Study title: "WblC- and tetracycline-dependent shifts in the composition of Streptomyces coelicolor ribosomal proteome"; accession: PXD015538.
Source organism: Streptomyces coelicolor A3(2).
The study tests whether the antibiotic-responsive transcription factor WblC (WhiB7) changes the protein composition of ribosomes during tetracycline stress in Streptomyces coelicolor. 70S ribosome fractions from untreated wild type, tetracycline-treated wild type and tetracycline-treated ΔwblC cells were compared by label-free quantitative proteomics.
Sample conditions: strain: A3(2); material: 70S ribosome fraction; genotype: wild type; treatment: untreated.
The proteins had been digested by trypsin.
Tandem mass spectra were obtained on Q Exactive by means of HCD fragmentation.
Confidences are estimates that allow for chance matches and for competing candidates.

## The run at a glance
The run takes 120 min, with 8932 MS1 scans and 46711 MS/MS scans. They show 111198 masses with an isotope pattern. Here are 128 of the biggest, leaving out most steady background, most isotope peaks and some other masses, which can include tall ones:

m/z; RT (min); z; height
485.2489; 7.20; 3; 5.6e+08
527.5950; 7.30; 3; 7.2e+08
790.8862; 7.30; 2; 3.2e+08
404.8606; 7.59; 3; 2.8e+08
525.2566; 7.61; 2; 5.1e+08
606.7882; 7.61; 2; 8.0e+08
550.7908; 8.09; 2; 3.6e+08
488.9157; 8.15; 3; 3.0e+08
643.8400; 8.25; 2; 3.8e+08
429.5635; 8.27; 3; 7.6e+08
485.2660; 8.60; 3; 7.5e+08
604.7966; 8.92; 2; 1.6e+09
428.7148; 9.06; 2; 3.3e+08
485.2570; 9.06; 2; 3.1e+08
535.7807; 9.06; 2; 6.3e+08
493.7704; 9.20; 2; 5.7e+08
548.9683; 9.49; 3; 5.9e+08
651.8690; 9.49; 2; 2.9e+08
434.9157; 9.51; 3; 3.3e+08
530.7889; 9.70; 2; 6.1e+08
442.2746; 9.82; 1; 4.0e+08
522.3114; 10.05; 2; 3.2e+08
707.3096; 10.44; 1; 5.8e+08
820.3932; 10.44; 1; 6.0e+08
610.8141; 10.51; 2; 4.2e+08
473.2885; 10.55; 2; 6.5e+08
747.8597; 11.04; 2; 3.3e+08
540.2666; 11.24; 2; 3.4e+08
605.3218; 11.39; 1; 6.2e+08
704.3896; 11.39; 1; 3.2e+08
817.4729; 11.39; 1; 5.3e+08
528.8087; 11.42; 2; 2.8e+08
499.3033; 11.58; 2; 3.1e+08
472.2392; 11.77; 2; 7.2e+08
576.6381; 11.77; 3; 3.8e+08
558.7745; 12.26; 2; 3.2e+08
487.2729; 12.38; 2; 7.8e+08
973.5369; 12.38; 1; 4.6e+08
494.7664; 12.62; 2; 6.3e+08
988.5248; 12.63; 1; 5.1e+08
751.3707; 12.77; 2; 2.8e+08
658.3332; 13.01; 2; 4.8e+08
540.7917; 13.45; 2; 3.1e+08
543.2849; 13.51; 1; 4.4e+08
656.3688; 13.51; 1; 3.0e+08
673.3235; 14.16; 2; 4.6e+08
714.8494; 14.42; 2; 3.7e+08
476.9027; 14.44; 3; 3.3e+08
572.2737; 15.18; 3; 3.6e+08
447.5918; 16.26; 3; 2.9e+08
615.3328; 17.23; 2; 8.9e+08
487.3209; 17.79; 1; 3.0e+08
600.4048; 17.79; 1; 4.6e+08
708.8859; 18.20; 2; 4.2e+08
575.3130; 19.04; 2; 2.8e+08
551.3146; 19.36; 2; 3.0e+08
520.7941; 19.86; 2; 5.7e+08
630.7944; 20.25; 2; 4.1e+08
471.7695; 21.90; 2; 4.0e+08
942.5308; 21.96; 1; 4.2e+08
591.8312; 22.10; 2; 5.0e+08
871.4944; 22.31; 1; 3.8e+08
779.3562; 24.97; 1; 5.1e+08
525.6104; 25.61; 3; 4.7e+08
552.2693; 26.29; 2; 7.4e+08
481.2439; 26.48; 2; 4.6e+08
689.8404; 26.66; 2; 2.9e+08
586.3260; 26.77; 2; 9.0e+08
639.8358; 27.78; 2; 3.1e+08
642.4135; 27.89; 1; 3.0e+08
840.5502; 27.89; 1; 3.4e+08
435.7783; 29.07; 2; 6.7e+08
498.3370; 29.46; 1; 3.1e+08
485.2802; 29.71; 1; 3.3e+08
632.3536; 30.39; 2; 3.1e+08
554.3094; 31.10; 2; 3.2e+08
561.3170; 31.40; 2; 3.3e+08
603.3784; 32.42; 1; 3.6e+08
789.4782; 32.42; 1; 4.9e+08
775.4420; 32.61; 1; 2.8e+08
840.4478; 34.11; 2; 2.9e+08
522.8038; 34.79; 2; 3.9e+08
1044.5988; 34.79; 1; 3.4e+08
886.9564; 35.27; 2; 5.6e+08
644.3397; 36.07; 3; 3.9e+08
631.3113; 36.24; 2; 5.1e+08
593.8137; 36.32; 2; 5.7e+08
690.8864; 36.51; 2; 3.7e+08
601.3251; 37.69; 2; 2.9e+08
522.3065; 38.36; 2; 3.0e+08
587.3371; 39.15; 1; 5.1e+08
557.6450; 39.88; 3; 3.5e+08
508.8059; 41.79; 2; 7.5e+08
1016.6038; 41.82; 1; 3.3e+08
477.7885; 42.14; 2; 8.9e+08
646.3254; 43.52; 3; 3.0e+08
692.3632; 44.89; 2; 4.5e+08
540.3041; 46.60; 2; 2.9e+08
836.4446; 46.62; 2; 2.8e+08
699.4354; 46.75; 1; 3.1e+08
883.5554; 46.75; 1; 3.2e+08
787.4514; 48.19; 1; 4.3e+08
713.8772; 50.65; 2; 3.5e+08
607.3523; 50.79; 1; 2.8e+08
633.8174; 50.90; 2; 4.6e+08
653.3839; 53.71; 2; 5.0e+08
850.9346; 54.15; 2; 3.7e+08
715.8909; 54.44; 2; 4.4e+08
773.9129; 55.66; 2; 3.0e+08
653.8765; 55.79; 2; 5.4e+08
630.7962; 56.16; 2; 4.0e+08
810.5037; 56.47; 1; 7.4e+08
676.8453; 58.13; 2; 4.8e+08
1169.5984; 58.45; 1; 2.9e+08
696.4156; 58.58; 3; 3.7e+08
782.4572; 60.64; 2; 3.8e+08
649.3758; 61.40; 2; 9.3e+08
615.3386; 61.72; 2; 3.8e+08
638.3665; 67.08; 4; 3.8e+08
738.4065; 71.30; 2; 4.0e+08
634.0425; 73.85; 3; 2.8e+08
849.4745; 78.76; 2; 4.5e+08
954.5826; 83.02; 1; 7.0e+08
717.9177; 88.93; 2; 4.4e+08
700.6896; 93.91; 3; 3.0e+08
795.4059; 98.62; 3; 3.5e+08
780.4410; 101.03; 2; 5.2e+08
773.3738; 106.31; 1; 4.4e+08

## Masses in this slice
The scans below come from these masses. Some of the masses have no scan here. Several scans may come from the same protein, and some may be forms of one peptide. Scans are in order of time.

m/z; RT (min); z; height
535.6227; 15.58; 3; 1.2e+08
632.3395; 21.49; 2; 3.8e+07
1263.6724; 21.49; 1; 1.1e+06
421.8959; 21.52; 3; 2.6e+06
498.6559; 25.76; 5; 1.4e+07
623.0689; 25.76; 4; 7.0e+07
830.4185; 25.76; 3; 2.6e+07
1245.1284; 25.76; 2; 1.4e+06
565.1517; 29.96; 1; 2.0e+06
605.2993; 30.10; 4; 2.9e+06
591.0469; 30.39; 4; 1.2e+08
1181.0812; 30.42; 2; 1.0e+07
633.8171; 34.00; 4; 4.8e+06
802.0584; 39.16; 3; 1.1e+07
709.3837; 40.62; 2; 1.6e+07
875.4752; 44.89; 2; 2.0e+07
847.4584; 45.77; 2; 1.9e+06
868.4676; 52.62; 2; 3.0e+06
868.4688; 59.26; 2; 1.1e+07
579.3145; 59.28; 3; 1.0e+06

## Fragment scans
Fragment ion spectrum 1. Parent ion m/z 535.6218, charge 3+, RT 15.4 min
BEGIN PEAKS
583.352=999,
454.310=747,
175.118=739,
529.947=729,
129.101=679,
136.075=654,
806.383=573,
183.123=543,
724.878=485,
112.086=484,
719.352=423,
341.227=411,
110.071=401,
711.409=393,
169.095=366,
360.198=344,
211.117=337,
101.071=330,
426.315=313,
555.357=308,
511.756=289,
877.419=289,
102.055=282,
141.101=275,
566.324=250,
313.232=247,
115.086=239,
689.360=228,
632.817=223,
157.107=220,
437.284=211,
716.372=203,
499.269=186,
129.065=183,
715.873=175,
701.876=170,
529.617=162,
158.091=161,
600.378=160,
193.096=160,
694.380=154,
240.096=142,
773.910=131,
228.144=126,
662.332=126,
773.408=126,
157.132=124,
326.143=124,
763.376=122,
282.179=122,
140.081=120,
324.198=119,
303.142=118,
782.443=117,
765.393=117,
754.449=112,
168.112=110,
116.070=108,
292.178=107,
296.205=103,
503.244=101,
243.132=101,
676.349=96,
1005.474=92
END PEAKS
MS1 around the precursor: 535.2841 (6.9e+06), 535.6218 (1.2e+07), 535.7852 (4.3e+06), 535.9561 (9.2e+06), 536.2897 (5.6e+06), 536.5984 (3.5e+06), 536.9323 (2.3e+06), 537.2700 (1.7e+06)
Peptide call: RAILEQASGYRGQR
How sure: very strong
Source protein: Large ribosomal subunit protein bL20 (rplT, O88058)
Interpreted peaks:
BEGIN PEAKS
583.352=999 "b5",
454.310=747 "b4",
175.118=739 "y1",
529.947=729 "precursor-NH3^3",
129.101=679 "n/a",
136.075=654 "imm. Y",
806.383=573 "y7-NH3",
183.123=543 "n/a",
724.878=485 "y13^2",
112.086=484 "imm. R-NH3",
719.352=423 "y6-NH3",
341.227=411 "b3",
110.071=401 "n/a",
711.409=393 "b6",
169.095=366 "n/a",
360.198=344 "y3",
211.117=337 "b2-NH3",
101.071=330 "imm. Q",
426.315=313 "a4",
555.357=308 "a5",
511.756=289 "y9^2",
877.419=289 "y8-NH3",
102.055=282 "imm. E",
141.101=275 "n/a",
566.324=250 "b5-NH3",
313.232=247 "a3",
115.086=239 "n/a",
689.360=228 "y12^2",
632.817=223 "y11^2",
157.107=220 "y1-H2O",
437.284=211 "b4-NH3",
716.372=203 "b13^2 isotope",
499.269=186 "y4-NH3",
129.065=183 "n/a",
715.873=175 "b13^2",
701.876=170 "n/a",
529.617=162 "precursor-H2O^3",
158.091=161 "y1-NH3",
600.378=160 "n/a",
193.096=160 "n/a",
694.380=154 "b6-NH3",
240.096=142 "n/a",
773.910=131 "n/a",
228.144=126 "b2",
662.332=126 "y5-NH3",
773.408=126 "n/a",
157.132=124 "n/a",
326.143=124 "n/a",
763.376=122 "n/a",
282.179=122 "n/a",
140.081=120 "n/a",
324.198=119 "b3-NH3",
303.142=118 "n/a",
782.443=117 "b7",
765.393=117 "n/a",
754.449=112 "a7",
168.112=110 "n/a",
116.070=108 "n/a",
292.178=107 "b5^2",
296.205=103 "n/a",
503.244=101 "y9-NH3^2",
243.132=101 "internal LE",
676.349=96 "n/a",
1005.474=92 "y9-NH3"
END PEAKS

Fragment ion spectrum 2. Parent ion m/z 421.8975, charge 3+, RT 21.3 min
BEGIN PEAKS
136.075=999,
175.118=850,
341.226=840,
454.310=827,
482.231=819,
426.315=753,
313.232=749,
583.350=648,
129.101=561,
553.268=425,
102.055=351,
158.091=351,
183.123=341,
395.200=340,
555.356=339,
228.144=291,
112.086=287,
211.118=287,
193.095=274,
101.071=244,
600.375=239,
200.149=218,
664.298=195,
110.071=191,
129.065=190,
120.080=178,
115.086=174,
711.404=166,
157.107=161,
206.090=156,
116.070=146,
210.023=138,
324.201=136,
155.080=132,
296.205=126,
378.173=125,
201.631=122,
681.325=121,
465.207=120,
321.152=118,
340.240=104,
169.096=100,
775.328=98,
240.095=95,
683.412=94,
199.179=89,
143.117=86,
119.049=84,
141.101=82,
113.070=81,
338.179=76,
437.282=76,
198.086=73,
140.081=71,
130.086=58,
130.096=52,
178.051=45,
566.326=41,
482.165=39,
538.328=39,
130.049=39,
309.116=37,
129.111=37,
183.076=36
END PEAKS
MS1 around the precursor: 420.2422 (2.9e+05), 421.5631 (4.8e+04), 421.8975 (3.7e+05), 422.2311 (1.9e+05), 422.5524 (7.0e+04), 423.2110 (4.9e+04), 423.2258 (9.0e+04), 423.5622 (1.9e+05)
Relative to scan 1, the neutral mass is about 341.17 Da lighter. The peaks in common include scan 1's b2, b3, b4, b5, b6 and y1.
Peptide call: RAILEQASGYR
How sure: very strong
Source protein: Large ribosomal subunit protein bL20 (rplT, O88058)
Interpreted peaks:
BEGIN PEAKS
136.075=999 "imm. Y",
175.118=850 "y1",
341.226=840 "b3",
454.310=827 "b4",
482.231=819 "y4",
426.315=753 "a4",
313.232=749 "a3",
583.350=648 "b5",
129.101=561 "n/a",
553.268=425 "y5",
102.055=351 "imm. E",
158.091=351 "y1-NH3",
183.123=341 "n/a",
395.200=340 "y3",
555.356=339 "a5",
228.144=291 "b2",
112.086=287 "imm. R-NH3",
211.118=287 "b2-NH3",
193.095=274 "n/a",
101.071=244 "imm. Q",
600.375=239 "n/a",
200.149=218 "a2",
664.298=195 "y6-NH3",
110.071=191 "n/a",
129.065=190 "n/a",
120.080=178 "n/a",
115.086=174 "n/a",
711.404=166 "b6",
157.107=161 "y1-H2O",
206.090=156 "n/a",
116.070=146 "n/a",
210.023=138 "n/a",
324.201=136 "b3-NH3",
155.080=132 "n/a",
296.205=126 "n/a",
378.173=125 "y3-NH3",
201.631=122 "n/a",
681.325=121 "y6",
465.207=120 "y4-NH3",
321.152=118 "y2-NH3",
340.240=104 "n/a",
169.096=100 "n/a",
775.328=98 "n/a",
240.095=95 "n/a",
683.412=94 "a6",
199.179=89 "n/a",
143.117=86 "n/a",
119.049=84 "n/a",
141.101=82 "n/a",
113.070=81 "n/a",
338.179=76 "y2",
437.282=76 "b4-NH3",
198.086=73 "n/a",
140.081=71 "n/a",
130.086=58 "n/a",
130.096=52 "n/a",
178.051=45 "n/a",
566.326=41 "b5-NH3",
482.165=39 "n/a",
538.328=39 "n/a",
130.049=39 "n/a",
309.116=37 "n/a",
129.111=37 "a1",
183.076=36 "n/a"
END PEAKS

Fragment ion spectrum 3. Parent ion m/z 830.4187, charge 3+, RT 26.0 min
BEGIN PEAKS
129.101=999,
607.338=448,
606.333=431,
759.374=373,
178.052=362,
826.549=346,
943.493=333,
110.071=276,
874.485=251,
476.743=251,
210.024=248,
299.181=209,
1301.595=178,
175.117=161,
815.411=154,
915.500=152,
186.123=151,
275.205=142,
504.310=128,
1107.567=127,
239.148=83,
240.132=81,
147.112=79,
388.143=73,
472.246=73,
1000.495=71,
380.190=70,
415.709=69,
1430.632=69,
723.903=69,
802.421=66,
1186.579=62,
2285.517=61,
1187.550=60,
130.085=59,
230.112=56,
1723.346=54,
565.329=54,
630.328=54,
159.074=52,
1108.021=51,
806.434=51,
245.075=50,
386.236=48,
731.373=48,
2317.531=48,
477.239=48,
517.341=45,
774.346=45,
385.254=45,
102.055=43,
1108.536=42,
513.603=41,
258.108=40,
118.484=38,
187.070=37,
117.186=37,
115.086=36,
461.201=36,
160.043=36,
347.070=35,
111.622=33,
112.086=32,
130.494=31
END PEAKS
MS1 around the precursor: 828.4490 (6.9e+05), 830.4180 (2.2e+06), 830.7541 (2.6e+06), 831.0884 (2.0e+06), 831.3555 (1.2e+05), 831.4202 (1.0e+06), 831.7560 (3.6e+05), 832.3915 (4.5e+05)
Peptide call: AARPSFEAIGGEDEGKGEAITQKK
How sure: very strong
Source protein: Small ribosomal subunit protein bS16 (rpsP, O69879)
Interpreted peaks:
BEGIN PEAKS
129.101=999 "y1-H2O",
607.338=448 "n/a",
606.333=431 "n/a",
759.374=373 "b7",
178.052=362 "n/a",
826.549=346 "n/a",
943.493=333 "b9",
110.071=276 "n/a",
874.485=251 "y8",
476.743=251 "n/a",
210.024=248 "n/a",
299.181=209 "b3",
1301.595=178 "b13",
175.117=161 "n/a",
815.411=154 "n/a",
915.500=152 "a9",
186.123=151 "n/a",
275.205=142 "y2",
504.310=128 "y4",
1107.567=127 "n/a",
239.148=83 "n/a",
240.132=81 "n/a",
147.112=79 "y1",
388.143=73 "n/a",
472.246=73 "b9^2",
1000.495=71 "n/a",
380.190=70 "b7^2",
415.709=69 "b8^2",
1430.632=69 "b14",
723.903=69 "n/a",
802.421=66 "n/a",
1186.579=62 "b12",
2285.517=61 "n/a",
1187.550=60 "n/a",
130.085=59 "y1-NH3",
230.112=56 "n/a",
1723.346=54 "n/a",
565.329=54 "n/a",
630.328=54 "b6",
159.074=52 "n/a",
1108.021=51 "b22^2",
806.434=51 "n/a",
245.075=50 "n/a",
386.236=48 "y3-NH3",
731.373=48 "a7",
2317.531=48 "n/a",
477.239=48 "n/a",
517.341=45 "n/a",
774.346=45 "n/a",
385.254=45 "y3-H2O",
102.055=43 "imm. E",
1108.536=42 "n/a",
513.603=41 "n/a",
258.108=40 "internal GEA",
118.484=38 "n/a",
187.070=37 "n/a",
117.186=37 "n/a",
115.086=36 "a2",
461.201=36 "internal PSFE",
160.043=36 "n/a",
347.070=35 "n/a",
111.622=33 "n/a",
112.086=32 "imm. R-NH3",
130.494=31 "n/a"
END PEAKS

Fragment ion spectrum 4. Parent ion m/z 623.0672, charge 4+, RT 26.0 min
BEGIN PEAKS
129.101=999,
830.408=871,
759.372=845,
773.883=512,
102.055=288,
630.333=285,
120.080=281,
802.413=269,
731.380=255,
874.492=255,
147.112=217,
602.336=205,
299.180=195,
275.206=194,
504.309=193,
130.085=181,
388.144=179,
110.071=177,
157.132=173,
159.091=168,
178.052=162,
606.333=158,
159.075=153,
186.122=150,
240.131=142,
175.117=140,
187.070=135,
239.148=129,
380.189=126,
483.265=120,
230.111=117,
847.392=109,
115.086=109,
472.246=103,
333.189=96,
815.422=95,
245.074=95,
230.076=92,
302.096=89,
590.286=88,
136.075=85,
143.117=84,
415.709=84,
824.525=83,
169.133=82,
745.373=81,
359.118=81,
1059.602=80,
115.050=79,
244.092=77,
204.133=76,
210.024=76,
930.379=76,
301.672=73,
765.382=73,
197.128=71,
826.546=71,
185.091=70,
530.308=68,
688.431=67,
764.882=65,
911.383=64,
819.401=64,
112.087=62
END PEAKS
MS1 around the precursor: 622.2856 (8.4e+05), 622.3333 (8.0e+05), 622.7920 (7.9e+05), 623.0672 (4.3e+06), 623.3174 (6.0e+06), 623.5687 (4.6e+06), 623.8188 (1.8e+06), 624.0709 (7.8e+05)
Same neutral mass as scan 3, at another charge and at about the same time. Recurring here: that scan's b7, b7^2, b8^2, b9^2, y1, y2, y4 and y8.
Peptide call: AARPSFEAIGGEDEGKGEAITQKK
How sure: very strong
Source protein: Small ribosomal subunit protein bS16 (rpsP, O69879)
Interpreted peaks:
BEGIN PEAKS
129.101=999 "y1-H2O",
830.408=871 "b8",
759.372=845 "b7",
773.883=512 "y15^2",
102.055=288 "imm. E",
630.333=285 "b6",
120.080=281 "imm. F",
802.413=269 "a8",
731.380=255 "a7",
874.492=255 "y8",
147.112=217 "y1",
602.336=205 "a6",
299.180=195 "b3",
275.206=194 "y2",
504.309=193 "y4",
130.085=181 "y1-NH3",
388.144=179 "n/a",
110.071=177 "n/a",
157.132=173 "n/a",
159.091=168 "n/a",
178.052=162 "n/a",
606.333=158 "n/a",
159.075=153 "internal GE-CO",
186.122=150 "internal GK",
240.131=142 "n/a",
175.117=140 "n/a",
187.070=135 "internal GE",
239.148=129 "n/a",
380.189=126 "b7^2",
483.265=120 "b5",
230.111=117 "internal TQ",
847.392=109 "n/a",
115.086=109 "a2",
472.246=103 "b9^2",
333.189=96 "n/a",
815.422=95 "n/a",
245.074=95 "internal ED",
230.076=92 "n/a",
302.096=89 "internal GED",
590.286=88 "n/a",
136.075=85 "n/a",
143.117=84 "n/a",
415.709=84 "b8^2",
824.525=83 "n/a",
169.133=82 "n/a",
745.373=81 "y14^2",
359.118=81 "internal GGED",
1059.602=80 "y10",
115.050=79 "internal GG",
244.092=77 "internal GGE",
204.133=76 "n/a",
210.024=76 "n/a",
930.379=76 "n/a",
301.672=73 "n/a",
765.382=73 "y15-H2O^2 isotope",
197.128=71 "n/a",
826.546=71 "n/a",
185.091=70 "internal PS",
530.308=68 "y10^2",
688.431=67 "y6",
764.882=65 "y15-H2O^2",
911.383=64 "n/a",
819.401=64 "n/a",
112.087=62 "imm. R-NH3"
END PEAKS

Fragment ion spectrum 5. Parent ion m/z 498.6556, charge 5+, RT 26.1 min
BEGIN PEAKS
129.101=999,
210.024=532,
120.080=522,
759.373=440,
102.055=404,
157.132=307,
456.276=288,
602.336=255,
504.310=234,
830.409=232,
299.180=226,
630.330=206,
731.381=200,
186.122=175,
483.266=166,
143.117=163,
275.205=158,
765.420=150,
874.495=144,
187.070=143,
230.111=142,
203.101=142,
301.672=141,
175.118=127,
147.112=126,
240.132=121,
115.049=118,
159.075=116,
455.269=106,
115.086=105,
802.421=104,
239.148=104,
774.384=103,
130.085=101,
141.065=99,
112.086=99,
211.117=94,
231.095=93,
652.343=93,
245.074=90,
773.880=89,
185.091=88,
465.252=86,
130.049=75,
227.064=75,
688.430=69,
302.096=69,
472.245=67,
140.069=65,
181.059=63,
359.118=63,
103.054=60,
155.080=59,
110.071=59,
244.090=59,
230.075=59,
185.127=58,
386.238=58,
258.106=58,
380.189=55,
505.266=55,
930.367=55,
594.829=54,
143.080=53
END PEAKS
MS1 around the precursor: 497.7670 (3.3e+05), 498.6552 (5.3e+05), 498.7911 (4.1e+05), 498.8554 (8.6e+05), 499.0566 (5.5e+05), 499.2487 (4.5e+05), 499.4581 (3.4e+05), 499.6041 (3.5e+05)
The same neutral mass as scan 4, in a different charge state and at about the same time. Recurring here: that scan's b8, b9^2, y1, y2, y4, y6, y8 and y15^2.
Peptide call: AARPSFEAIGGEDEGKGEAITQKK
How sure: very strong
Source protein: Small ribosomal subunit protein bS16 (rpsP, O69879)
Interpreted peaks:
BEGIN PEAKS
129.101=999 "y1-H2O",
210.024=532 "n/a",
120.080=522 "imm. F",
759.373=440 "b7",
102.055=404 "imm. E",
157.132=307 "n/a",
456.276=288 "n/a",
602.336=255 "a6",
504.310=234 "y4",
830.409=232 "b8",
299.180=226 "b3",
630.330=206 "b6",
731.381=200 "a7",
186.122=175 "n/a",
483.266=166 "b5",
143.117=163 "n/a",
275.205=158 "y2",
765.420=150 "n/a",
874.495=144 "y8",
187.070=143 "n/a",
230.111=142 "n/a",
203.101=142 "n/a",
301.672=141 "n/a",
175.118=127 "n/a",
147.112=126 "y1",
240.132=121 "n/a",
115.049=118 "n/a",
159.075=116 "n/a",
455.269=106 "a5",
115.086=105 "a2",
802.421=104 "n/a",
239.148=104 "n/a",
774.384=103 "y15^2 isotope",
130.085=101 "y1-NH3",
141.065=99 "n/a",
112.086=99 "imm. R-NH3",
211.117=94 "n/a",
231.095=93 "n/a",
652.343=93 "y12^2",
245.074=90 "n/a",
773.880=89 "y15^2",
185.091=88 "n/a",
465.252=86 "b5-H2O",
130.049=75 "n/a",
227.064=75 "n/a",
688.430=69 "y6",
302.096=69 "internal GED",
472.245=67 "b9^2",
140.069=65 "n/a",
181.059=63 "n/a",
359.118=63 "internal GGED",
103.054=60 "n/a",
155.080=59 "n/a",
110.071=59 "n/a",
244.090=59 "internal GGE",
230.075=59 "n/a",
185.127=58 "n/a",
386.238=58 "y3-NH3",
258.106=58 "internal GEA",
380.189=55 "b7^2",
505.266=55 "n/a",
930.367=55 "n/a",
594.829=54 "y11^2",
143.080=53 "b2"
END PEAKS

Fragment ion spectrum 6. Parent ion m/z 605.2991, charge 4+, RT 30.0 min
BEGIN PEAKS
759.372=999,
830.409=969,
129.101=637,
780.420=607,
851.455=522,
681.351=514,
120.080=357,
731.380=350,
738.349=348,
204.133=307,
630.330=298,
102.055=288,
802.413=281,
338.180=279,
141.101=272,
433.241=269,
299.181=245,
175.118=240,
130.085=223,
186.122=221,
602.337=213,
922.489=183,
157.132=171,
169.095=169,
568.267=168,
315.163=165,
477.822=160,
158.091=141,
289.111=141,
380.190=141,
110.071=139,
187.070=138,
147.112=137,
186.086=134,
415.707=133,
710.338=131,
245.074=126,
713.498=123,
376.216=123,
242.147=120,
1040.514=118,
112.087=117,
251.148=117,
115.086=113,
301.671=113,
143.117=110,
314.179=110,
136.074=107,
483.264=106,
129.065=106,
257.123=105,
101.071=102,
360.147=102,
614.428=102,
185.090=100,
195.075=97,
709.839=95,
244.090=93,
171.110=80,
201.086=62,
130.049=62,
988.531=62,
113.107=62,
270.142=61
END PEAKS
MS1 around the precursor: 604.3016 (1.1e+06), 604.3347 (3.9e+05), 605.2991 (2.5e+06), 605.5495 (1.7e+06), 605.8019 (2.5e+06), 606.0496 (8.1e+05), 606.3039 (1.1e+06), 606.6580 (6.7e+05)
Peptide call: no confident match

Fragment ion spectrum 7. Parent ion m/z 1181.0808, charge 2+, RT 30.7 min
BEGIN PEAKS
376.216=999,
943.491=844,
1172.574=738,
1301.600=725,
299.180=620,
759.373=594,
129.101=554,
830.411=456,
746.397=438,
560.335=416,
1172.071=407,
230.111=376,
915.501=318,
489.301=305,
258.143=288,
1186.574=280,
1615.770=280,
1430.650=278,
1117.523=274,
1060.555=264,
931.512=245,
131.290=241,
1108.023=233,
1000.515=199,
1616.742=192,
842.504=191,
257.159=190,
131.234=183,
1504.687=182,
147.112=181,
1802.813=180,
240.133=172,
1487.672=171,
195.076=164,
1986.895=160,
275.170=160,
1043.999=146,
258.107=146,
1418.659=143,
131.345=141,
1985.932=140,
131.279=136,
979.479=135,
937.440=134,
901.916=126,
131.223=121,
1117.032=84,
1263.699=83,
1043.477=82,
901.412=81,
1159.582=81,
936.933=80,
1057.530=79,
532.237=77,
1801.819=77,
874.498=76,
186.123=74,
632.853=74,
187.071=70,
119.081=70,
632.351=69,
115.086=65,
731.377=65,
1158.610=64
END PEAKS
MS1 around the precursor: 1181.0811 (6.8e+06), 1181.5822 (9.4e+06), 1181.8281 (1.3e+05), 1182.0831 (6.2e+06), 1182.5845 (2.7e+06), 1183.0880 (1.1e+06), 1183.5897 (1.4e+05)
Relative to scan 3, the neutral mass is about 128.09 Da lighter. The peaks in common include that scan's b3, b7, b9, b12, b13, b14, b22^2 and y1. Moved by the same mass: scan 3's y4 to 376.216 (y3 here), y8 to 746.397 (y7 here).
Peptide call: AARPSFEAIGGEDEGKGEAITQK
How sure: very strong
Source protein: Small ribosomal subunit protein bS16 (rpsP, O69879)
Interpreted peaks:
BEGIN PEAKS
376.216=999 "y3",
943.491=844 "b9",
1172.574=738 "precursor-NH3^2",
1301.600=725 "b13",
299.180=620 "b3",
759.373=594 "b7",
129.101=554 "y1-H2O",
830.411=456 "b8",
746.397=438 "y7",
560.335=416 "y5",
1172.071=407 "precursor-H2O^2",
230.111=376 "internal TQ",
915.501=318 "a9",
489.301=305 "y4",
258.143=288 "y2-NH3",
1186.574=280 "b12",
1615.770=280 "b16",
1430.650=278 "b14",
1117.523=274 "n/a",
1060.555=264 "y10",
931.512=245 "y9",
131.290=241 "n/a",
1108.023=233 "b22^2",
1000.515=199 "b10",
1616.742=192 "n/a",
842.504=191 "n/a",
257.159=190 "y2-H2O",
131.234=183 "n/a",
1504.687=182 "n/a",
147.112=181 "y1",
1802.813=180 "n/a",
240.133=172 "n/a",
1487.672=171 "b15",
195.076=164 "n/a",
1986.895=160 "n/a",
275.170=160 "y2",
1043.999=146 "b21^2",
258.107=146 "internal GEA",
1418.659=143 "y14",
131.345=141 "n/a",
1985.932=140 "b20",
131.279=136 "n/a",
979.479=135 "n/a",
937.440=134 "b19^2 isotope",
901.916=126 "b18^2 isotope",
131.223=121 "n/a",
1117.032=84 "n/a",
1263.699=83 "n/a",
1043.477=82 "n/a",
901.412=81 "b18^2",
1159.582=81 "n/a",
936.933=80 "b19^2",
1057.530=79 "b11",
532.237=77 "internal PSFEA",
1801.819=77 "b18",
874.498=76 "y8",
186.123=74 "internal GK",
632.853=74 "n/a",
187.071=70 "internal GE",
119.081=70 "n/a",
632.351=69 "n/a",
115.086=65 "a2",
731.377=65 "a7",
1158.610=64 "n/a"
END PEAKS

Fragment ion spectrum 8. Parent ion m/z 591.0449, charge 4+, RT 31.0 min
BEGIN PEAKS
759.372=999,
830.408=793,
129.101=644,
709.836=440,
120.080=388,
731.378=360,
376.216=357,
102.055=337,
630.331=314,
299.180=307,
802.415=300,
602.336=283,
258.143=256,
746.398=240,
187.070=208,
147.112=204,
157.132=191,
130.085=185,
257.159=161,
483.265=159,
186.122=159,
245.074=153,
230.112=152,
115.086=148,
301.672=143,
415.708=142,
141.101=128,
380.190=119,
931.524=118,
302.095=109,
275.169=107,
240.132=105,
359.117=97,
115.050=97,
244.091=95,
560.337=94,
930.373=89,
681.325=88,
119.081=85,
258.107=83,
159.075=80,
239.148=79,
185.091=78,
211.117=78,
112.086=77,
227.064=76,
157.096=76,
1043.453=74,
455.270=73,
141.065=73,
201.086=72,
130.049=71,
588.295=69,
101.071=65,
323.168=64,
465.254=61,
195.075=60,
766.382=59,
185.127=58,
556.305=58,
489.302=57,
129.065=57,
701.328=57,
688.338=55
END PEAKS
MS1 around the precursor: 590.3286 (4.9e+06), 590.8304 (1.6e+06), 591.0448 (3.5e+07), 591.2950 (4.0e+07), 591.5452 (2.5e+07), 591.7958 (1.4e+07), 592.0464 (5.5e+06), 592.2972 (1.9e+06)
The same neutral mass as scan 7, in a different charge state and at about the same time. The peaks in common include scan 7's b7, b8, y1, y2, y3, y4, y5 and y7.
Peptide call: AARPSFEAIGGEDEGKGEAITQK
How sure: very strong
Source protein: Small ribosomal subunit protein bS16 (rpsP, O69879)
Interpreted peaks:
BEGIN PEAKS
759.372=999 "b7",
830.408=793 "b8",
129.101=644 "y1-H2O",
709.836=440 "y14^2",
120.080=388 "imm. F",
731.378=360 "a7",
376.216=357 "y3",
102.055=337 "imm. E",
630.331=314 "b6",
299.180=307 "b3",
802.415=300 "a8",
602.336=283 "a6",
258.143=256 "y2-NH3",
746.398=240 "y7",
187.070=208 "internal GE",
147.112=204 "y1",
157.132=191 "internal AI-CO",
130.085=185 "y1-NH3",
257.159=161 "y2-H2O",
483.265=159 "b5",
186.122=159 "internal GK",
245.074=153 "internal ED",
230.112=152 "internal TQ",
115.086=148 "a2",
301.672=143 "n/a",
415.708=142 "b8^2",
141.101=128 "n/a",
380.190=119 "b7^2",
931.524=118 "n/a",
302.095=109 "internal GED",
275.169=107 "y2",
240.132=105 "n/a",
359.117=97 "internal GGED",
115.050=97 "internal GG",
244.091=95 "internal GGE",
560.337=94 "y5",
930.373=89 "n/a",
681.325=88 "y13^2",
119.081=85 "n/a",
258.107=83 "internal GEA",
159.075=80 "internal GE-CO",
239.148=79 "n/a",
185.091=78 "internal PS",
211.117=78 "n/a",
112.086=77 "imm. R-NH3",
227.064=76 "internal ED-H2O",
157.096=76 "internal PS-CO",
1043.453=74 "n/a",
455.270=73 "a5",
141.065=73 "n/a",
201.086=72 "internal EA",
130.049=71 "n/a",
588.295=69 "y11^2",
101.071=65 "imm. Q",
323.168=64 "n/a",
465.254=61 "b5-H2O",
195.075=60 "n/a",
766.382=59 "y15^2",
185.127=58 "internal AI",
556.305=58 "n/a",
489.302=57 "y4",
129.065=57 "n/a",
701.328=57 "y14-NH3^2",
688.338=55 "n/a"
END PEAKS

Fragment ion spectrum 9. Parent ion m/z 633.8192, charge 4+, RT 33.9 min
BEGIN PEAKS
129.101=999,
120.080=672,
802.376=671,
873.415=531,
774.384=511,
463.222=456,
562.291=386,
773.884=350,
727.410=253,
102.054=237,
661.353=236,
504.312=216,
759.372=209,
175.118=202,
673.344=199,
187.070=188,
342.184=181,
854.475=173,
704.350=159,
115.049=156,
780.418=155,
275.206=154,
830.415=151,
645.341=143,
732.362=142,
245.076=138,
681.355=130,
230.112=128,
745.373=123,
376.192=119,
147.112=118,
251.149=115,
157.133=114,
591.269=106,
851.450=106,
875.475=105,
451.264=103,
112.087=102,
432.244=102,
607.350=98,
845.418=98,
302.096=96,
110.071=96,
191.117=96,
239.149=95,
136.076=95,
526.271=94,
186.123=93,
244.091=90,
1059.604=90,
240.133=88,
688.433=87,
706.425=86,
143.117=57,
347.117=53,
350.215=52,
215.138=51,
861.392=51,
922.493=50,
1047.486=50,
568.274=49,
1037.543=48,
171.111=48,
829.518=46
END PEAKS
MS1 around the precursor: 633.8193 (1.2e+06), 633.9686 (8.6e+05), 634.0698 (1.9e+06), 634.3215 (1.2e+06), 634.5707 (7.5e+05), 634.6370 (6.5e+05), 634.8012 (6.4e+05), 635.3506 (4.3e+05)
Relative to scan 5, this peptide measures about 43.01 Da heavier. Recurring here: that scan's y1, y2, y4, y6 and y15^2. Shifted by that mass: scan 5's b3 to 342.184, b5 to 526.271, b6 to 673.344, b7 to 802.376, b8 to 873.415.
Peptide call: (carb)-AARPSFEAIGGEDEGKGEAITQKK
How sure: moderate
Source protein: Small ribosomal subunit protein bS16 (rpsP, O69879), if the peptide is right
Interpreted peaks:
BEGIN PEAKS
129.101=999 "y1-H2O",
120.080=672 "imm. F",
802.376=671 "b7",
873.415=531 "b8",
774.384=511 "a7",
463.222=456 "n/a",
562.291=386 "n/a",
773.884=350 "y15^2",
727.410=253 "n/a",
102.054=237 "imm. E",
661.353=236 "n/a",
504.312=216 "y4",
759.372=209 "n/a",
175.118=202 "n/a",
673.344=199 "b6",
187.070=188 "n/a",
342.184=181 "b3",
854.475=173 "n/a",
704.350=159 "n/a",
115.049=156 "b1",
780.418=155 "n/a",
275.206=154 "y2",
830.415=151 "y16^2",
645.341=143 "a6",
732.362=142 "n/a",
245.076=138 "n/a",
681.355=130 "n/a",
230.112=128 "n/a",
745.373=123 "y14^2",
376.192=119 "n/a",
147.112=118 "y1",
251.149=115 "n/a",
157.133=114 "n/a",
591.269=106 "n/a",
851.450=106 "n/a",
875.475=105 "n/a",
451.264=103 "n/a",
112.087=102 "imm. R-NH3",
432.244=102 "n/a",
607.350=98 "n/a",
845.418=98 "a8",
302.096=96 "internal GED",
110.071=96 "n/a",
191.117=96 "n/a",
239.149=95 "n/a",
136.076=95 "n/a",
526.271=94 "b5",
186.123=93 "n/a",
244.091=90 "internal GGE",
1059.604=90 "y10",
240.133=88 "n/a",
688.433=87 "y6",
706.425=86 "n/a",
143.117=57 "n/a",
347.117=53 "n/a",
350.215=52 "n/a",
215.138=51 "n/a",
861.392=51 "n/a",
922.493=50 "n/a",
1047.486=50 "n/a",
568.274=49 "n/a",
1037.543=48 "n/a",
171.111=48 "n/a",
829.518=46 "n/a"
END PEAKS

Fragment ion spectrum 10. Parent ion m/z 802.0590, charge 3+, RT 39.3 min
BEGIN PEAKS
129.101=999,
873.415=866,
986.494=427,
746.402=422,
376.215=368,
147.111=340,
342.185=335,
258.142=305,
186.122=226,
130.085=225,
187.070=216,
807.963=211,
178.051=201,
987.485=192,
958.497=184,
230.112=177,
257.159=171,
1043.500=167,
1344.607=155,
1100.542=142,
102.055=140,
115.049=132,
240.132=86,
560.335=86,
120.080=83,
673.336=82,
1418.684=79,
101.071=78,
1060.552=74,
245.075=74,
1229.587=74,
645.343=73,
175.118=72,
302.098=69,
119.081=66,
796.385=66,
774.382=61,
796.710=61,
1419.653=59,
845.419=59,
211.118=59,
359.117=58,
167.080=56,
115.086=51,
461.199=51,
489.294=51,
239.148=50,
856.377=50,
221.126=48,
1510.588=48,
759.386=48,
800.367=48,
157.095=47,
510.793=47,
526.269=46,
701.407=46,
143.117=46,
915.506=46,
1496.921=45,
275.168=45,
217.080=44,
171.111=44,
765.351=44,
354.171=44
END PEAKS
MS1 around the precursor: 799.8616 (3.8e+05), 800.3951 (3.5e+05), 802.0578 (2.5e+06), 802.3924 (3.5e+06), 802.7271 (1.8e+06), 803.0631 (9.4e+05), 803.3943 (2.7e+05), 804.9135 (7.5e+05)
Relative to scan 8, this peptide measures about 43.00 Da heavier. The peaks in common include that scan's y1, y2, y3, y4, y5 and y7. Shifted by that mass: scan 8's b3 to 342.185, b5 to 526.269, b6 to 673.336, b8 to 873.415.
Peptide call: (carb)-AARPSFEAIGGEDEGKGEAITQK
How sure: moderate
Source protein: Small ribosomal subunit protein bS16 (rpsP, O69879), if the peptide is right
Interpreted peaks:
BEGIN PEAKS
129.101=999 "y1-H2O",
873.415=866 "b8",
986.494=427 "b9",
746.402=422 "y7",
376.215=368 "y3",
147.111=340 "y1",
342.185=335 "b3",
258.142=305 "y2-NH3",
186.122=226 "internal GK",
130.085=225 "y1-NH3",
187.070=216 "internal GE",
807.963=211 "n/a",
178.051=201 "n/a",
987.485=192 "n/a",
958.497=184 "a9",
230.112=177 "internal TQ",
257.159=171 "y2-H2O",
1043.500=167 "n/a",
1344.607=155 "b13",
1100.542=142 "b11",
102.055=140 "imm. E",
115.049=132 "b1",
240.132=86 "n/a",
560.335=86 "y5",
120.080=83 "imm. F",
673.336=82 "b6",
1418.684=79 "n/a",
101.071=78 "imm. Q",
1060.552=74 "y10",
245.075=74 "internal ED",
1229.587=74 "b12",
645.343=73 "a6",
175.118=72 "n/a",
302.098=69 "internal GED",
119.081=66 "n/a",
796.385=66 "precursor-NH3^3",
774.382=61 "n/a",
796.710=61 "n/a",
1419.653=59 "n/a",
845.419=59 "a8",
211.118=59 "b4-H2O^2",
359.117=58 "internal GGED",
167.080=56 "n/a",
115.086=51 "n/a",
461.199=51 "internal PSFE",
489.294=51 "y4",
239.148=50 "n/a",
856.377=50 "b8-NH3",
221.126=48 "n/a",
1510.588=48 "n/a",
759.386=48 "n/a",
800.367=48 "n/a",
157.095=47 "n/a",
510.793=47 "n/a",
526.269=46 "b5",
701.407=46 "n/a",
143.117=46 "internal IG-CO",
915.506=46 "n/a",
1496.921=45 "n/a",
275.168=45 "y2",
217.080=44 "internal ED-CO",
171.111=44 "internal IG",
765.351=44 "n/a",
354.171=44 "n/a"
END PEAKS

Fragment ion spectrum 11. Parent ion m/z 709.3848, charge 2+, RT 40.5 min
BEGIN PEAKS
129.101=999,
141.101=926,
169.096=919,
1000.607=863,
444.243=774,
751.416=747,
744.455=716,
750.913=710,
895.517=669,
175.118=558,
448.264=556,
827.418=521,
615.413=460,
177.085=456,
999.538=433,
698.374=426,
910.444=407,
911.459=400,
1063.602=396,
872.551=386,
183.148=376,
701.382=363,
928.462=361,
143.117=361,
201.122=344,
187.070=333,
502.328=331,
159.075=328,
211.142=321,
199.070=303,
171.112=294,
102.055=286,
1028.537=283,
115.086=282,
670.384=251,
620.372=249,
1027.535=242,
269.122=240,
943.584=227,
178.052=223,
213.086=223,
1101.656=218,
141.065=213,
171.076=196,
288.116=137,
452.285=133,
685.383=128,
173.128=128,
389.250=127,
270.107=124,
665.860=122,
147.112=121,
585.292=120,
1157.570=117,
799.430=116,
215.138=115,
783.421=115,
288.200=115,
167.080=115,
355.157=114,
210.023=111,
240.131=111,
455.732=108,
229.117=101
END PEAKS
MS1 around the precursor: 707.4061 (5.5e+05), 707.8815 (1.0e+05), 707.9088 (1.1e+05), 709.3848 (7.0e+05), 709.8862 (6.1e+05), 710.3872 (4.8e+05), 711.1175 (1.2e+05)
Peptide call: GEPAPAPLLQPAEK
How sure: strong
Source protein: Small ribosomal subunit protein bS16 (rpsP, O69879)
Interpreted peaks:
BEGIN PEAKS
129.101=999 "y1-H2O",
141.101=926 "n/a",
169.096=919 "n/a",
1000.607=863 "n/a",
444.243=774 "y4",
751.416=747 "n/a",
744.455=716 "n/a",
750.913=710 "n/a",
895.517=669 "y8",
175.118=558 "n/a",
448.264=556 "y8^2",
827.418=521 "n/a",
615.413=460 "n/a",
177.085=456 "n/a",
999.538=433 "n/a",
698.374=426 "n/a",
910.444=407 "n/a",
911.459=400 "n/a",
1063.602=396 "y10",
872.551=386 "n/a",
183.148=376 "n/a",
701.382=363 "n/a",
928.462=361 "n/a",
143.117=361 "n/a",
201.122=344 "n/a",
187.070=333 "b2",
502.328=331 "n/a",
159.075=328 "a2",
211.142=321 "n/a",
199.070=303 "n/a",
171.112=294 "n/a",
102.055=286 "imm. E",
1028.537=283 "n/a",
115.086=282 "n/a",
670.384=251 "n/a",
620.372=249 "n/a",
1027.535=242 "n/a",
269.122=240 "n/a",
943.584=227 "n/a",
178.052=223 "n/a",
213.086=223 "n/a",
1101.656=218 "n/a",
141.065=213 "n/a",
171.076=196 "n/a",
288.116=137 "n/a",
452.285=133 "n/a",
685.383=128 "y6",
173.128=128 "n/a",
389.250=127 "n/a",
270.107=124 "n/a",
665.860=122 "n/a",
147.112=121 "y1",
585.292=120 "n/a",
1157.570=117 "n/a",
799.430=116 "n/a",
215.138=115 "n/a",
783.421=115 "n/a",
288.200=115 "n/a",
167.080=115 "n/a",
355.157=114 "b4",
210.023=111 "n/a",
240.131=111 "n/a",
455.732=108 "n/a",
229.117=101 "n/a"
END PEAKS

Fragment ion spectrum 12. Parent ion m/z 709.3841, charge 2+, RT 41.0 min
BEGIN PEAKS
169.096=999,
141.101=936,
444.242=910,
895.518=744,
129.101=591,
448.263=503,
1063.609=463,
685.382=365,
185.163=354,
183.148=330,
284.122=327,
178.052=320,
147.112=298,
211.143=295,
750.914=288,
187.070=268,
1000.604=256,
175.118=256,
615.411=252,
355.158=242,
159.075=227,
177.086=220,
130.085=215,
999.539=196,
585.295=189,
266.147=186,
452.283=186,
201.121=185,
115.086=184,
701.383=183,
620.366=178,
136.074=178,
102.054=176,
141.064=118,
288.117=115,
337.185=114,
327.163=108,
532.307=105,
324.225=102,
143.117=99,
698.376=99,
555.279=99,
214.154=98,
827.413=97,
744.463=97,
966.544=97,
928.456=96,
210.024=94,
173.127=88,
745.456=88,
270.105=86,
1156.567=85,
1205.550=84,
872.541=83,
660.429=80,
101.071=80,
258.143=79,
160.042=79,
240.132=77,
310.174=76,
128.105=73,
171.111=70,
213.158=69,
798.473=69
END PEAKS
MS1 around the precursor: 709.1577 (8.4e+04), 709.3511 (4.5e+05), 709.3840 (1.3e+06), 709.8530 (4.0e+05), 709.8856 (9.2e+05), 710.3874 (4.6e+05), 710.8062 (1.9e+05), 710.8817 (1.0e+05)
Same precursor as scan 11. Shared peaks include scan 11's b2, b4, y1, y4, y6, y8, y8^2 and y10.
Peptide call: GEPAPAPLLQPAEK
How sure: very strong
Source protein: Small ribosomal subunit protein bS16 (rpsP, O69879)
Interpreted peaks:
BEGIN PEAKS
169.096=999 "n/a",
141.101=936 "n/a",
444.242=910 "y4",
895.518=744 "y8",
129.101=591 "y1-H2O",
448.263=503 "y8^2",
1063.609=463 "y10",
685.382=365 "y6",
185.163=354 "n/a",
183.148=330 "n/a",
284.122=327 "b3",
178.052=320 "n/a",
147.112=298 "y1",
211.143=295 "n/a",
750.914=288 "n/a",
187.070=268 "b2",
1000.604=256 "n/a",
175.118=256 "n/a",
615.411=252 "n/a",
355.158=242 "b4",
159.075=227 "a2",
177.086=220 "n/a",
130.085=215 "y1-NH3",
999.539=196 "n/a",
585.295=189 "n/a",
266.147=186 "internal PAP",
452.283=186 "internal PLLQ",
201.121=185 "n/a",
115.086=184 "n/a",
701.383=183 "n/a",
620.366=178 "n/a",
136.074=178 "n/a",
102.054=176 "imm. E",
141.064=118 "n/a",
288.117=115 "n/a",
337.185=114 "internal PAPA",
327.163=108 "a4",
532.307=105 "y10^2",
324.225=102 "internal PLL",
143.117=99 "n/a",
698.376=99 "n/a",
555.279=99 "y5-NH3",
214.154=98 "n/a",
827.413=97 "n/a",
744.463=97 "n/a",
966.544=97 "n/a",
928.456=96 "n/a",
210.024=94 "n/a",
173.127=88 "n/a",
745.456=88 "n/a",
270.105=86 "n/a",
1156.567=85 "n/a",
1205.550=84 "n/a",
872.541=83 "n/a",
660.429=80 "n/a",
101.071=80 "imm. Q",
258.143=79 "y2-H2O",
160.042=79 "n/a",
240.132=77 "internal APA",
310.174=76 "n/a",
128.105=73 "n/a",
171.111=70 "n/a",
213.158=69 "n/a",
798.473=69 "y7"
END PEAKS

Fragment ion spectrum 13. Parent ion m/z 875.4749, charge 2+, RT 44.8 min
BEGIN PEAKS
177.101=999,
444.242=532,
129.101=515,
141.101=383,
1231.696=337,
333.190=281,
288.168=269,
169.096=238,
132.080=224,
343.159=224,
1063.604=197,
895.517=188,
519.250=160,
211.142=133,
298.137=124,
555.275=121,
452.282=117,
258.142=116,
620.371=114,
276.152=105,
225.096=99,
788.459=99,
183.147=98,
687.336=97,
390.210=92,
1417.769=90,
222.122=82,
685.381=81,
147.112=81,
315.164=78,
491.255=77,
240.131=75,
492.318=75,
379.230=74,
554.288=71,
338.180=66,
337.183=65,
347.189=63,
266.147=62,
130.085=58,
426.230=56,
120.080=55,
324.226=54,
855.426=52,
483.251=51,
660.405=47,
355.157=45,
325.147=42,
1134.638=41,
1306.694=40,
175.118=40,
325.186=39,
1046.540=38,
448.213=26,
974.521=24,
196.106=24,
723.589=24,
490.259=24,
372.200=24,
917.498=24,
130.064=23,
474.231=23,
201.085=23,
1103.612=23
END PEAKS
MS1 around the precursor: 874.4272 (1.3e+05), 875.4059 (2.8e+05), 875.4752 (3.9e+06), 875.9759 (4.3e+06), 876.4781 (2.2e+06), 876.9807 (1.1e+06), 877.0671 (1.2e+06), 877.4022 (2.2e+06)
Peptide call: (cam)-FKGEPAPAPLLQPAEK
How sure: weak
Other possibilities: FK(cam)GEPAPAPLLQPAEK, very weak
Source protein: Small ribosomal subunit protein bS16 (rpsP, O69879), if the peptide is right
Interpreted peaks (first sequence):
BEGIN PEAKS
177.101=999 "a1",
444.242=532 "y4",
129.101=515 "y1-H2O",
141.101=383 "internal PA-CO",
1231.696=337 "y12",
333.190=281 "b2",
288.168=269 "n/a",
169.096=238 "internal PA",
132.080=224 "n/a",
343.159=224 "n/a",
1063.604=197 "y10",
895.517=188 "y8",
519.250=160 "b4",
211.142=133 "internal PL",
298.137=124 "internal EPA",
555.275=121 "y5-NH3",
452.282=117 "internal PLLQ",
258.142=116 "y2-H2O",
620.371=114 "internal PAPLLQ",
276.152=105 "y2",
225.096=99 "n/a",
788.459=99 "n/a",
183.147=98 "internal PL-CO",
687.336=97 "b6",
390.210=92 "b3",
1417.769=90 "y14",
222.122=82 "n/a",
685.381=81 "y6",
147.112=81 "y1",
315.164=78 "internal KGE",
491.255=77 "a4",
240.131=75 "internal APA",
492.318=75 "n/a",
379.230=74 "internal PAPL",
554.288=71 "y5-H2O",
338.180=66 "n/a",
337.183=65 "internal PAPA",
347.189=63 "y3",
266.147=62 "internal PAP",
130.085=58 "y1-NH3",
426.230=56 "y4-H2O",
120.080=55 "imm. F",
324.226=54 "internal PLL",
855.426=52 "b8",
483.251=51 "n/a",
660.405=47 "n/a",
355.157=45 "internal GEPA",
325.147=42 "n/a",
1134.638=41 "y11",
1306.694=40 "b12",
175.118=40 "n/a",
325.186=39 "n/a",
1046.540=38 "n/a",
448.213=26 "n/a",
974.521=24 "n/a",
196.106=24 "n/a",
723.589=24 "n/a",
490.259=24 "n/a",
372.200=24 "b3-H2O",
917.498=24 "n/a",
130.064=23 "n/a",
474.231=23 "n/a",
201.085=23 "internal AE",
1103.612=23 "n/a"
END PEAKS

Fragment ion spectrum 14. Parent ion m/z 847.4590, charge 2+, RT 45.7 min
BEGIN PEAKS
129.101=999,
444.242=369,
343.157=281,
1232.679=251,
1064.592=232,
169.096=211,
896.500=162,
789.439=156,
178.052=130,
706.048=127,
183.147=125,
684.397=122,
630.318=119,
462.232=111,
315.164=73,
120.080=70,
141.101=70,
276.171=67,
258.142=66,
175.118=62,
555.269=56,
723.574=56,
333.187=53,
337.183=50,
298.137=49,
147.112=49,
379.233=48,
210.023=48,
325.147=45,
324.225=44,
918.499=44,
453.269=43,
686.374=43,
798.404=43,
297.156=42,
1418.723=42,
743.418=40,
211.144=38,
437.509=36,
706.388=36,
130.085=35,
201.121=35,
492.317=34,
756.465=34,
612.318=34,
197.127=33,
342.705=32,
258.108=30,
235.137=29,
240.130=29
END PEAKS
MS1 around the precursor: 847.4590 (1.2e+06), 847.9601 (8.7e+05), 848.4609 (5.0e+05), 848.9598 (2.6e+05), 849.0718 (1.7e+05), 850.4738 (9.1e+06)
Peptide call: FKGEPAPAPLLQ(deam)PAEK
How sure: strong
Source protein: Small ribosomal subunit protein bS16 (rpsP, O69879)
Interpreted peaks:
BEGIN PEAKS
129.101=999 "y1-H2O",
444.242=369 "y4",
343.157=281 "n/a",
1232.679=251 "y12",
1064.592=232 "y10",
169.096=211 "n/a",
896.500=162 "y8",
789.439=156 "n/a",
178.052=130 "n/a",
706.048=127 "n/a",
183.147=125 "n/a",
684.397=122 "n/a",
630.318=119 "b6",
462.232=111 "b4",
315.164=73 "internal KGE",
120.080=70 "imm. F",
141.101=70 "n/a",
276.171=67 "b2",
258.142=66 "y2-H2O",
175.118=62 "n/a",
555.269=56 "y5-H2O",
723.574=56 "n/a",
333.187=53 "b3",
337.183=50 "internal PAPA",
298.137=49 "internal EPA",
147.112=49 "y1",
379.233=48 "internal PAPL",
210.023=48 "n/a",
325.147=45 "n/a",
324.225=44 "internal PLL",
918.499=44 "n/a",
453.269=43 "internal PLLQ(deam)",
686.374=43 "y6",
798.404=43 "b8",
297.156=42 "n/a",
1418.723=42 "y14",
743.418=40 "n/a",
211.144=38 "n/a",
437.509=36 "n/a",
706.388=36 "n/a",
130.085=35 "y1-NH3",
201.121=35 "n/a",
492.317=34 "internal PAPLL",
756.465=34 "n/a",
612.318=34 "b6-H2O",
197.127=33 "n/a",
342.705=32 "n/a",
258.108=30 "n/a",
235.137=29 "n/a",
240.130=29 "internal APA"
END PEAKS

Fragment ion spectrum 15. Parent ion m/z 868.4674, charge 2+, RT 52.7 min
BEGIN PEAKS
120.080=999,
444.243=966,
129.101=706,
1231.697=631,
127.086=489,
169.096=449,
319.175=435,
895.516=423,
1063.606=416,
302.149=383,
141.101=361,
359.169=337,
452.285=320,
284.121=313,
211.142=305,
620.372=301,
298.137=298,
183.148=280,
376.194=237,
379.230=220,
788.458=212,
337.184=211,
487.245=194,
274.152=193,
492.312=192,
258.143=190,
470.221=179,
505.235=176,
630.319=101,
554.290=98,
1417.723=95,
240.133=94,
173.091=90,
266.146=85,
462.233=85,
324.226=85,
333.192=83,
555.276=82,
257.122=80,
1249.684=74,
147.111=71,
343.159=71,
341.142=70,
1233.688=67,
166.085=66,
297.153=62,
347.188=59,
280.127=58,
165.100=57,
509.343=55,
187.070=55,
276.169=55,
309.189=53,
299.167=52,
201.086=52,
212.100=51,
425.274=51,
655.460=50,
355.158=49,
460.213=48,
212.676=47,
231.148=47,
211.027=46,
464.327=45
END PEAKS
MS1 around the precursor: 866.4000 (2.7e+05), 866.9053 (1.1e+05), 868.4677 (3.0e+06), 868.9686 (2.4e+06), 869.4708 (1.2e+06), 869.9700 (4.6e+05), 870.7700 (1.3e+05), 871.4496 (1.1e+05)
Compared with scan 11, the neutral mass is about 318.17 Da heavier. The peaks in common include that scan's y1, y4, y8 and y10. Shifted by that mass: that scan's b2 to 505.235 (b4 here).
Peptide call: FK(carb)GEPAPAPLLQPAEK
How sure: moderate
Other possibilities: (carb)-FKGEPAPAPLLQPAEK, very weak
Source protein: Small ribosomal subunit protein bS16 (rpsP, O69879)
Interpreted peaks (first sequence):
BEGIN PEAKS
120.080=999 "imm. F",
444.243=966 "y4",
129.101=706 "y1-H2O",
1231.697=631 "y12",
127.086=489 "n/a",
169.096=449 "internal PA",
319.175=435 "b2",
895.516=423 "y8",
1063.606=416 "y10",
302.149=383 "b2-NH3",
141.101=361 "internal PA-CO",
359.169=337 "b3-NH3",
452.285=320 "internal PLLQ",
284.121=313 "internal GEP",
211.142=305 "internal PL",
620.372=301 "internal PAPLLQ",
298.137=298 "internal EPA",
183.148=280 "internal PL-CO",
376.194=237 "b3",
379.230=220 "internal PAPL",
788.458=212 "n/a",
337.184=211 "internal PAPA",
487.245=194 "n/a",
274.152=193 "n/a",
492.312=192 "internal PAPLL",
258.143=190 "y2-H2O",
470.221=179 "n/a",
505.235=176 "b4",
630.319=101 "n/a",
554.290=98 "y5-H2O",
1417.723=95 "n/a",
240.133=94 "internal APA",
173.091=90 "internal AE-CO",
266.146=85 "internal PAP",
462.233=85 "n/a",
324.226=85 "internal PLL",
333.192=83 "n/a",
555.276=82 "y5-NH3",
257.122=80 "n/a",
1249.684=74 "n/a",
147.111=71 "y1",
343.159=71 "n/a",
341.142=70 "n/a",
1233.688=67 "n/a",
166.085=66 "n/a",
297.153=62 "internal QPA",
347.188=59 "y3",
280.127=58 "internal EPA-H2O",
165.100=57 "n/a",
509.343=55 "n/a",
187.070=55 "internal GE",
276.169=55 "n/a",
309.189=53 "n/a",
299.167=52 "n/a",
201.086=52 "internal AE",
212.100=51 "n/a",
425.274=51 "n/a",
655.460=50 "n/a",
355.158=49 "internal GEPA",
460.213=48 "n/a",
212.676=47 "n/a",
231.148=47 "n/a",
211.027=46 "n/a",
464.327=45 "n/a"
END PEAKS

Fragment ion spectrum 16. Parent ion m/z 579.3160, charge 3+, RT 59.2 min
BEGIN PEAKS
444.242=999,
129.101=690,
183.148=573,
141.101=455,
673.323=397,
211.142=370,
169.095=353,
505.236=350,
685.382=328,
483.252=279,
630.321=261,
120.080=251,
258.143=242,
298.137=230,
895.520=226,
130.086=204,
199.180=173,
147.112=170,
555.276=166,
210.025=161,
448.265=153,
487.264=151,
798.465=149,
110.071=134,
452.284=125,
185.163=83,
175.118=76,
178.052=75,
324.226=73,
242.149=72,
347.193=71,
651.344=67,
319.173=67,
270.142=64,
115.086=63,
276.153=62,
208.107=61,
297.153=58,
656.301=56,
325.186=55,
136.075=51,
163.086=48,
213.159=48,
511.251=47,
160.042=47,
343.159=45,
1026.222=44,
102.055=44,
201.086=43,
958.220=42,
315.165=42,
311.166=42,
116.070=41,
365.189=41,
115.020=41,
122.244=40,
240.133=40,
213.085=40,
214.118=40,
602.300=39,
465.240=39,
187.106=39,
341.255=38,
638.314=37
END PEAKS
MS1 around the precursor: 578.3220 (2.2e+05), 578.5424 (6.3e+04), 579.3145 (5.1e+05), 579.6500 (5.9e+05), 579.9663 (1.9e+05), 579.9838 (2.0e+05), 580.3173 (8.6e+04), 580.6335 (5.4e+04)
Relative to scan 11, this peptide measures about 318.17 Da heavier. The peaks in common include scan 11's y1, y4, y6, y8 and y8^2. Shifted by that mass: scan 11's b2 to 505.236 (b4 here), b4 to 673.323 (b6 here).
Peptide call: (carb)-FKGEPAPAPLLQPAEK
How sure: strong
Source protein: Small ribosomal subunit protein bS16 (rpsP, O69879)
Interpreted peaks:
BEGIN PEAKS
444.242=999 "y4",
129.101=690 "y1-H2O",
183.148=573 "internal PL-CO",
141.101=455 "internal PA-CO",
673.323=397 "b6",
211.142=370 "internal PL",
169.095=353 "internal PA",
505.236=350 "b4",
685.382=328 "y6",
483.252=279 "n/a",
630.321=261 "n/a",
120.080=251 "imm. F",
258.143=242 "y2-H2O",
298.137=230 "internal EPA",
895.520=226 "y8",
130.086=204 "y1-NH3",
199.180=173 "n/a",
147.112=170 "y1",
555.276=166 "y5-NH3",
210.025=161 "n/a",
448.265=153 "y8^2",
487.264=151 "n/a",
798.465=149 "y7",
110.071=134 "n/a",
452.284=125 "internal PLLQ",
185.163=83 "n/a",
175.118=76 "n/a",
178.052=75 "n/a",
324.226=73 "internal PLL",
242.149=72 "internal LQ",
347.193=71 "y3",
651.344=67 "n/a",
319.173=67 "b2",
270.142=64 "n/a",
115.086=63 "n/a",
276.153=62 "y2",
208.107=61 "n/a",
297.153=58 "internal QPA",
656.301=56 "b6-NH3",
325.186=55 "n/a",
136.075=51 "n/a",
163.086=48 "a1",
213.159=48 "n/a",
511.251=47 "n/a",
160.042=47 "n/a",
343.159=45 "n/a",
1026.222=44 "n/a",
102.055=44 "imm. E",
201.086=43 "internal AE",
958.220=42 "n/a",
315.165=42 "internal KGE",
311.166=42 "n/a",
116.070=41 "n/a",
365.189=41 "n/a",
115.020=41 "n/a",
122.244=40 "n/a",
240.133=40 "internal APA",
213.085=40 "n/a",
214.118=40 "n/a",
602.300=39 "n/a",
465.240=39 "n/a",
187.106=39 "n/a",
341.255=38 "n/a",
638.314=37 "n/a"
END PEAKS

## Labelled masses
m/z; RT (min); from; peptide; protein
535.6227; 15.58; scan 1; RAILEQASGYRGQR; rplT
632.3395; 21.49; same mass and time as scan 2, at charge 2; RAILEQASGYR; rplT
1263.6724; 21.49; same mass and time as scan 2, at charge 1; RAILEQASGYR; rplT
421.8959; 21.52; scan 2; RAILEQASGYR; rplT
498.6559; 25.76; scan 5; AARPSFEAIGGEDEGKGEAITQKK; rpsP
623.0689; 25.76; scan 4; AARPSFEAIGGEDEGKGEAITQKK; rpsP
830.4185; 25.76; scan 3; AARPSFEAIGGEDEGKGEAITQKK; rpsP
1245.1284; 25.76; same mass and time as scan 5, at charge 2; AARPSFEAIGGEDEGKGEAITQKK; rpsP
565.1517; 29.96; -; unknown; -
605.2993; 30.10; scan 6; unknown; -
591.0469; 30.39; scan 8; AARPSFEAIGGEDEGKGEAITQK; rpsP
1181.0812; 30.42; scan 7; AARPSFEAIGGEDEGKGEAITQK; rpsP
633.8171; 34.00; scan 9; (carb)-AARPSFEAIGGEDEGKGEAITQKK (uncertain); rpsP, if the peptide is right
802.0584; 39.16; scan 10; (carb)-AARPSFEAIGGEDEGKGEAITQK (uncertain); rpsP, if the peptide is right
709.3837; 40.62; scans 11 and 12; GEPAPAPLLQPAEK; rpsP
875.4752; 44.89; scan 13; (cam)-FKGEPAPAPLLQPAEK (only a guess); rpsP, if the peptide is right
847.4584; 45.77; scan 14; FKGEPAPAPLLQ(deam)PAEK; rpsP
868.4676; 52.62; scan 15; FK(carb)GEPAPAPLLQPAEK (site uncertain); rpsP
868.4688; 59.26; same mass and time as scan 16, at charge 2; (carb)-FKGEPAPAPLLQPAEK; rpsP
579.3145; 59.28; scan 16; (carb)-FKGEPAPAPLLQPAEK; rpsP

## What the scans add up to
- Scans 1 and 2: 2 peptides of Large ribosomal subunit protein bL20 (rplT, O88058). These scans cover residues 15-28 of its 127 residues.
- Scans 3, 4, 5, 7, 8, 11, 12, 14, 15 and 16: 4 peptides of Small ribosomal subunit protein bS16 (rpsP, O69879). These scans cover residues 83-122 of its 139 residues. Scans 9, 10 and 13 may belong here too.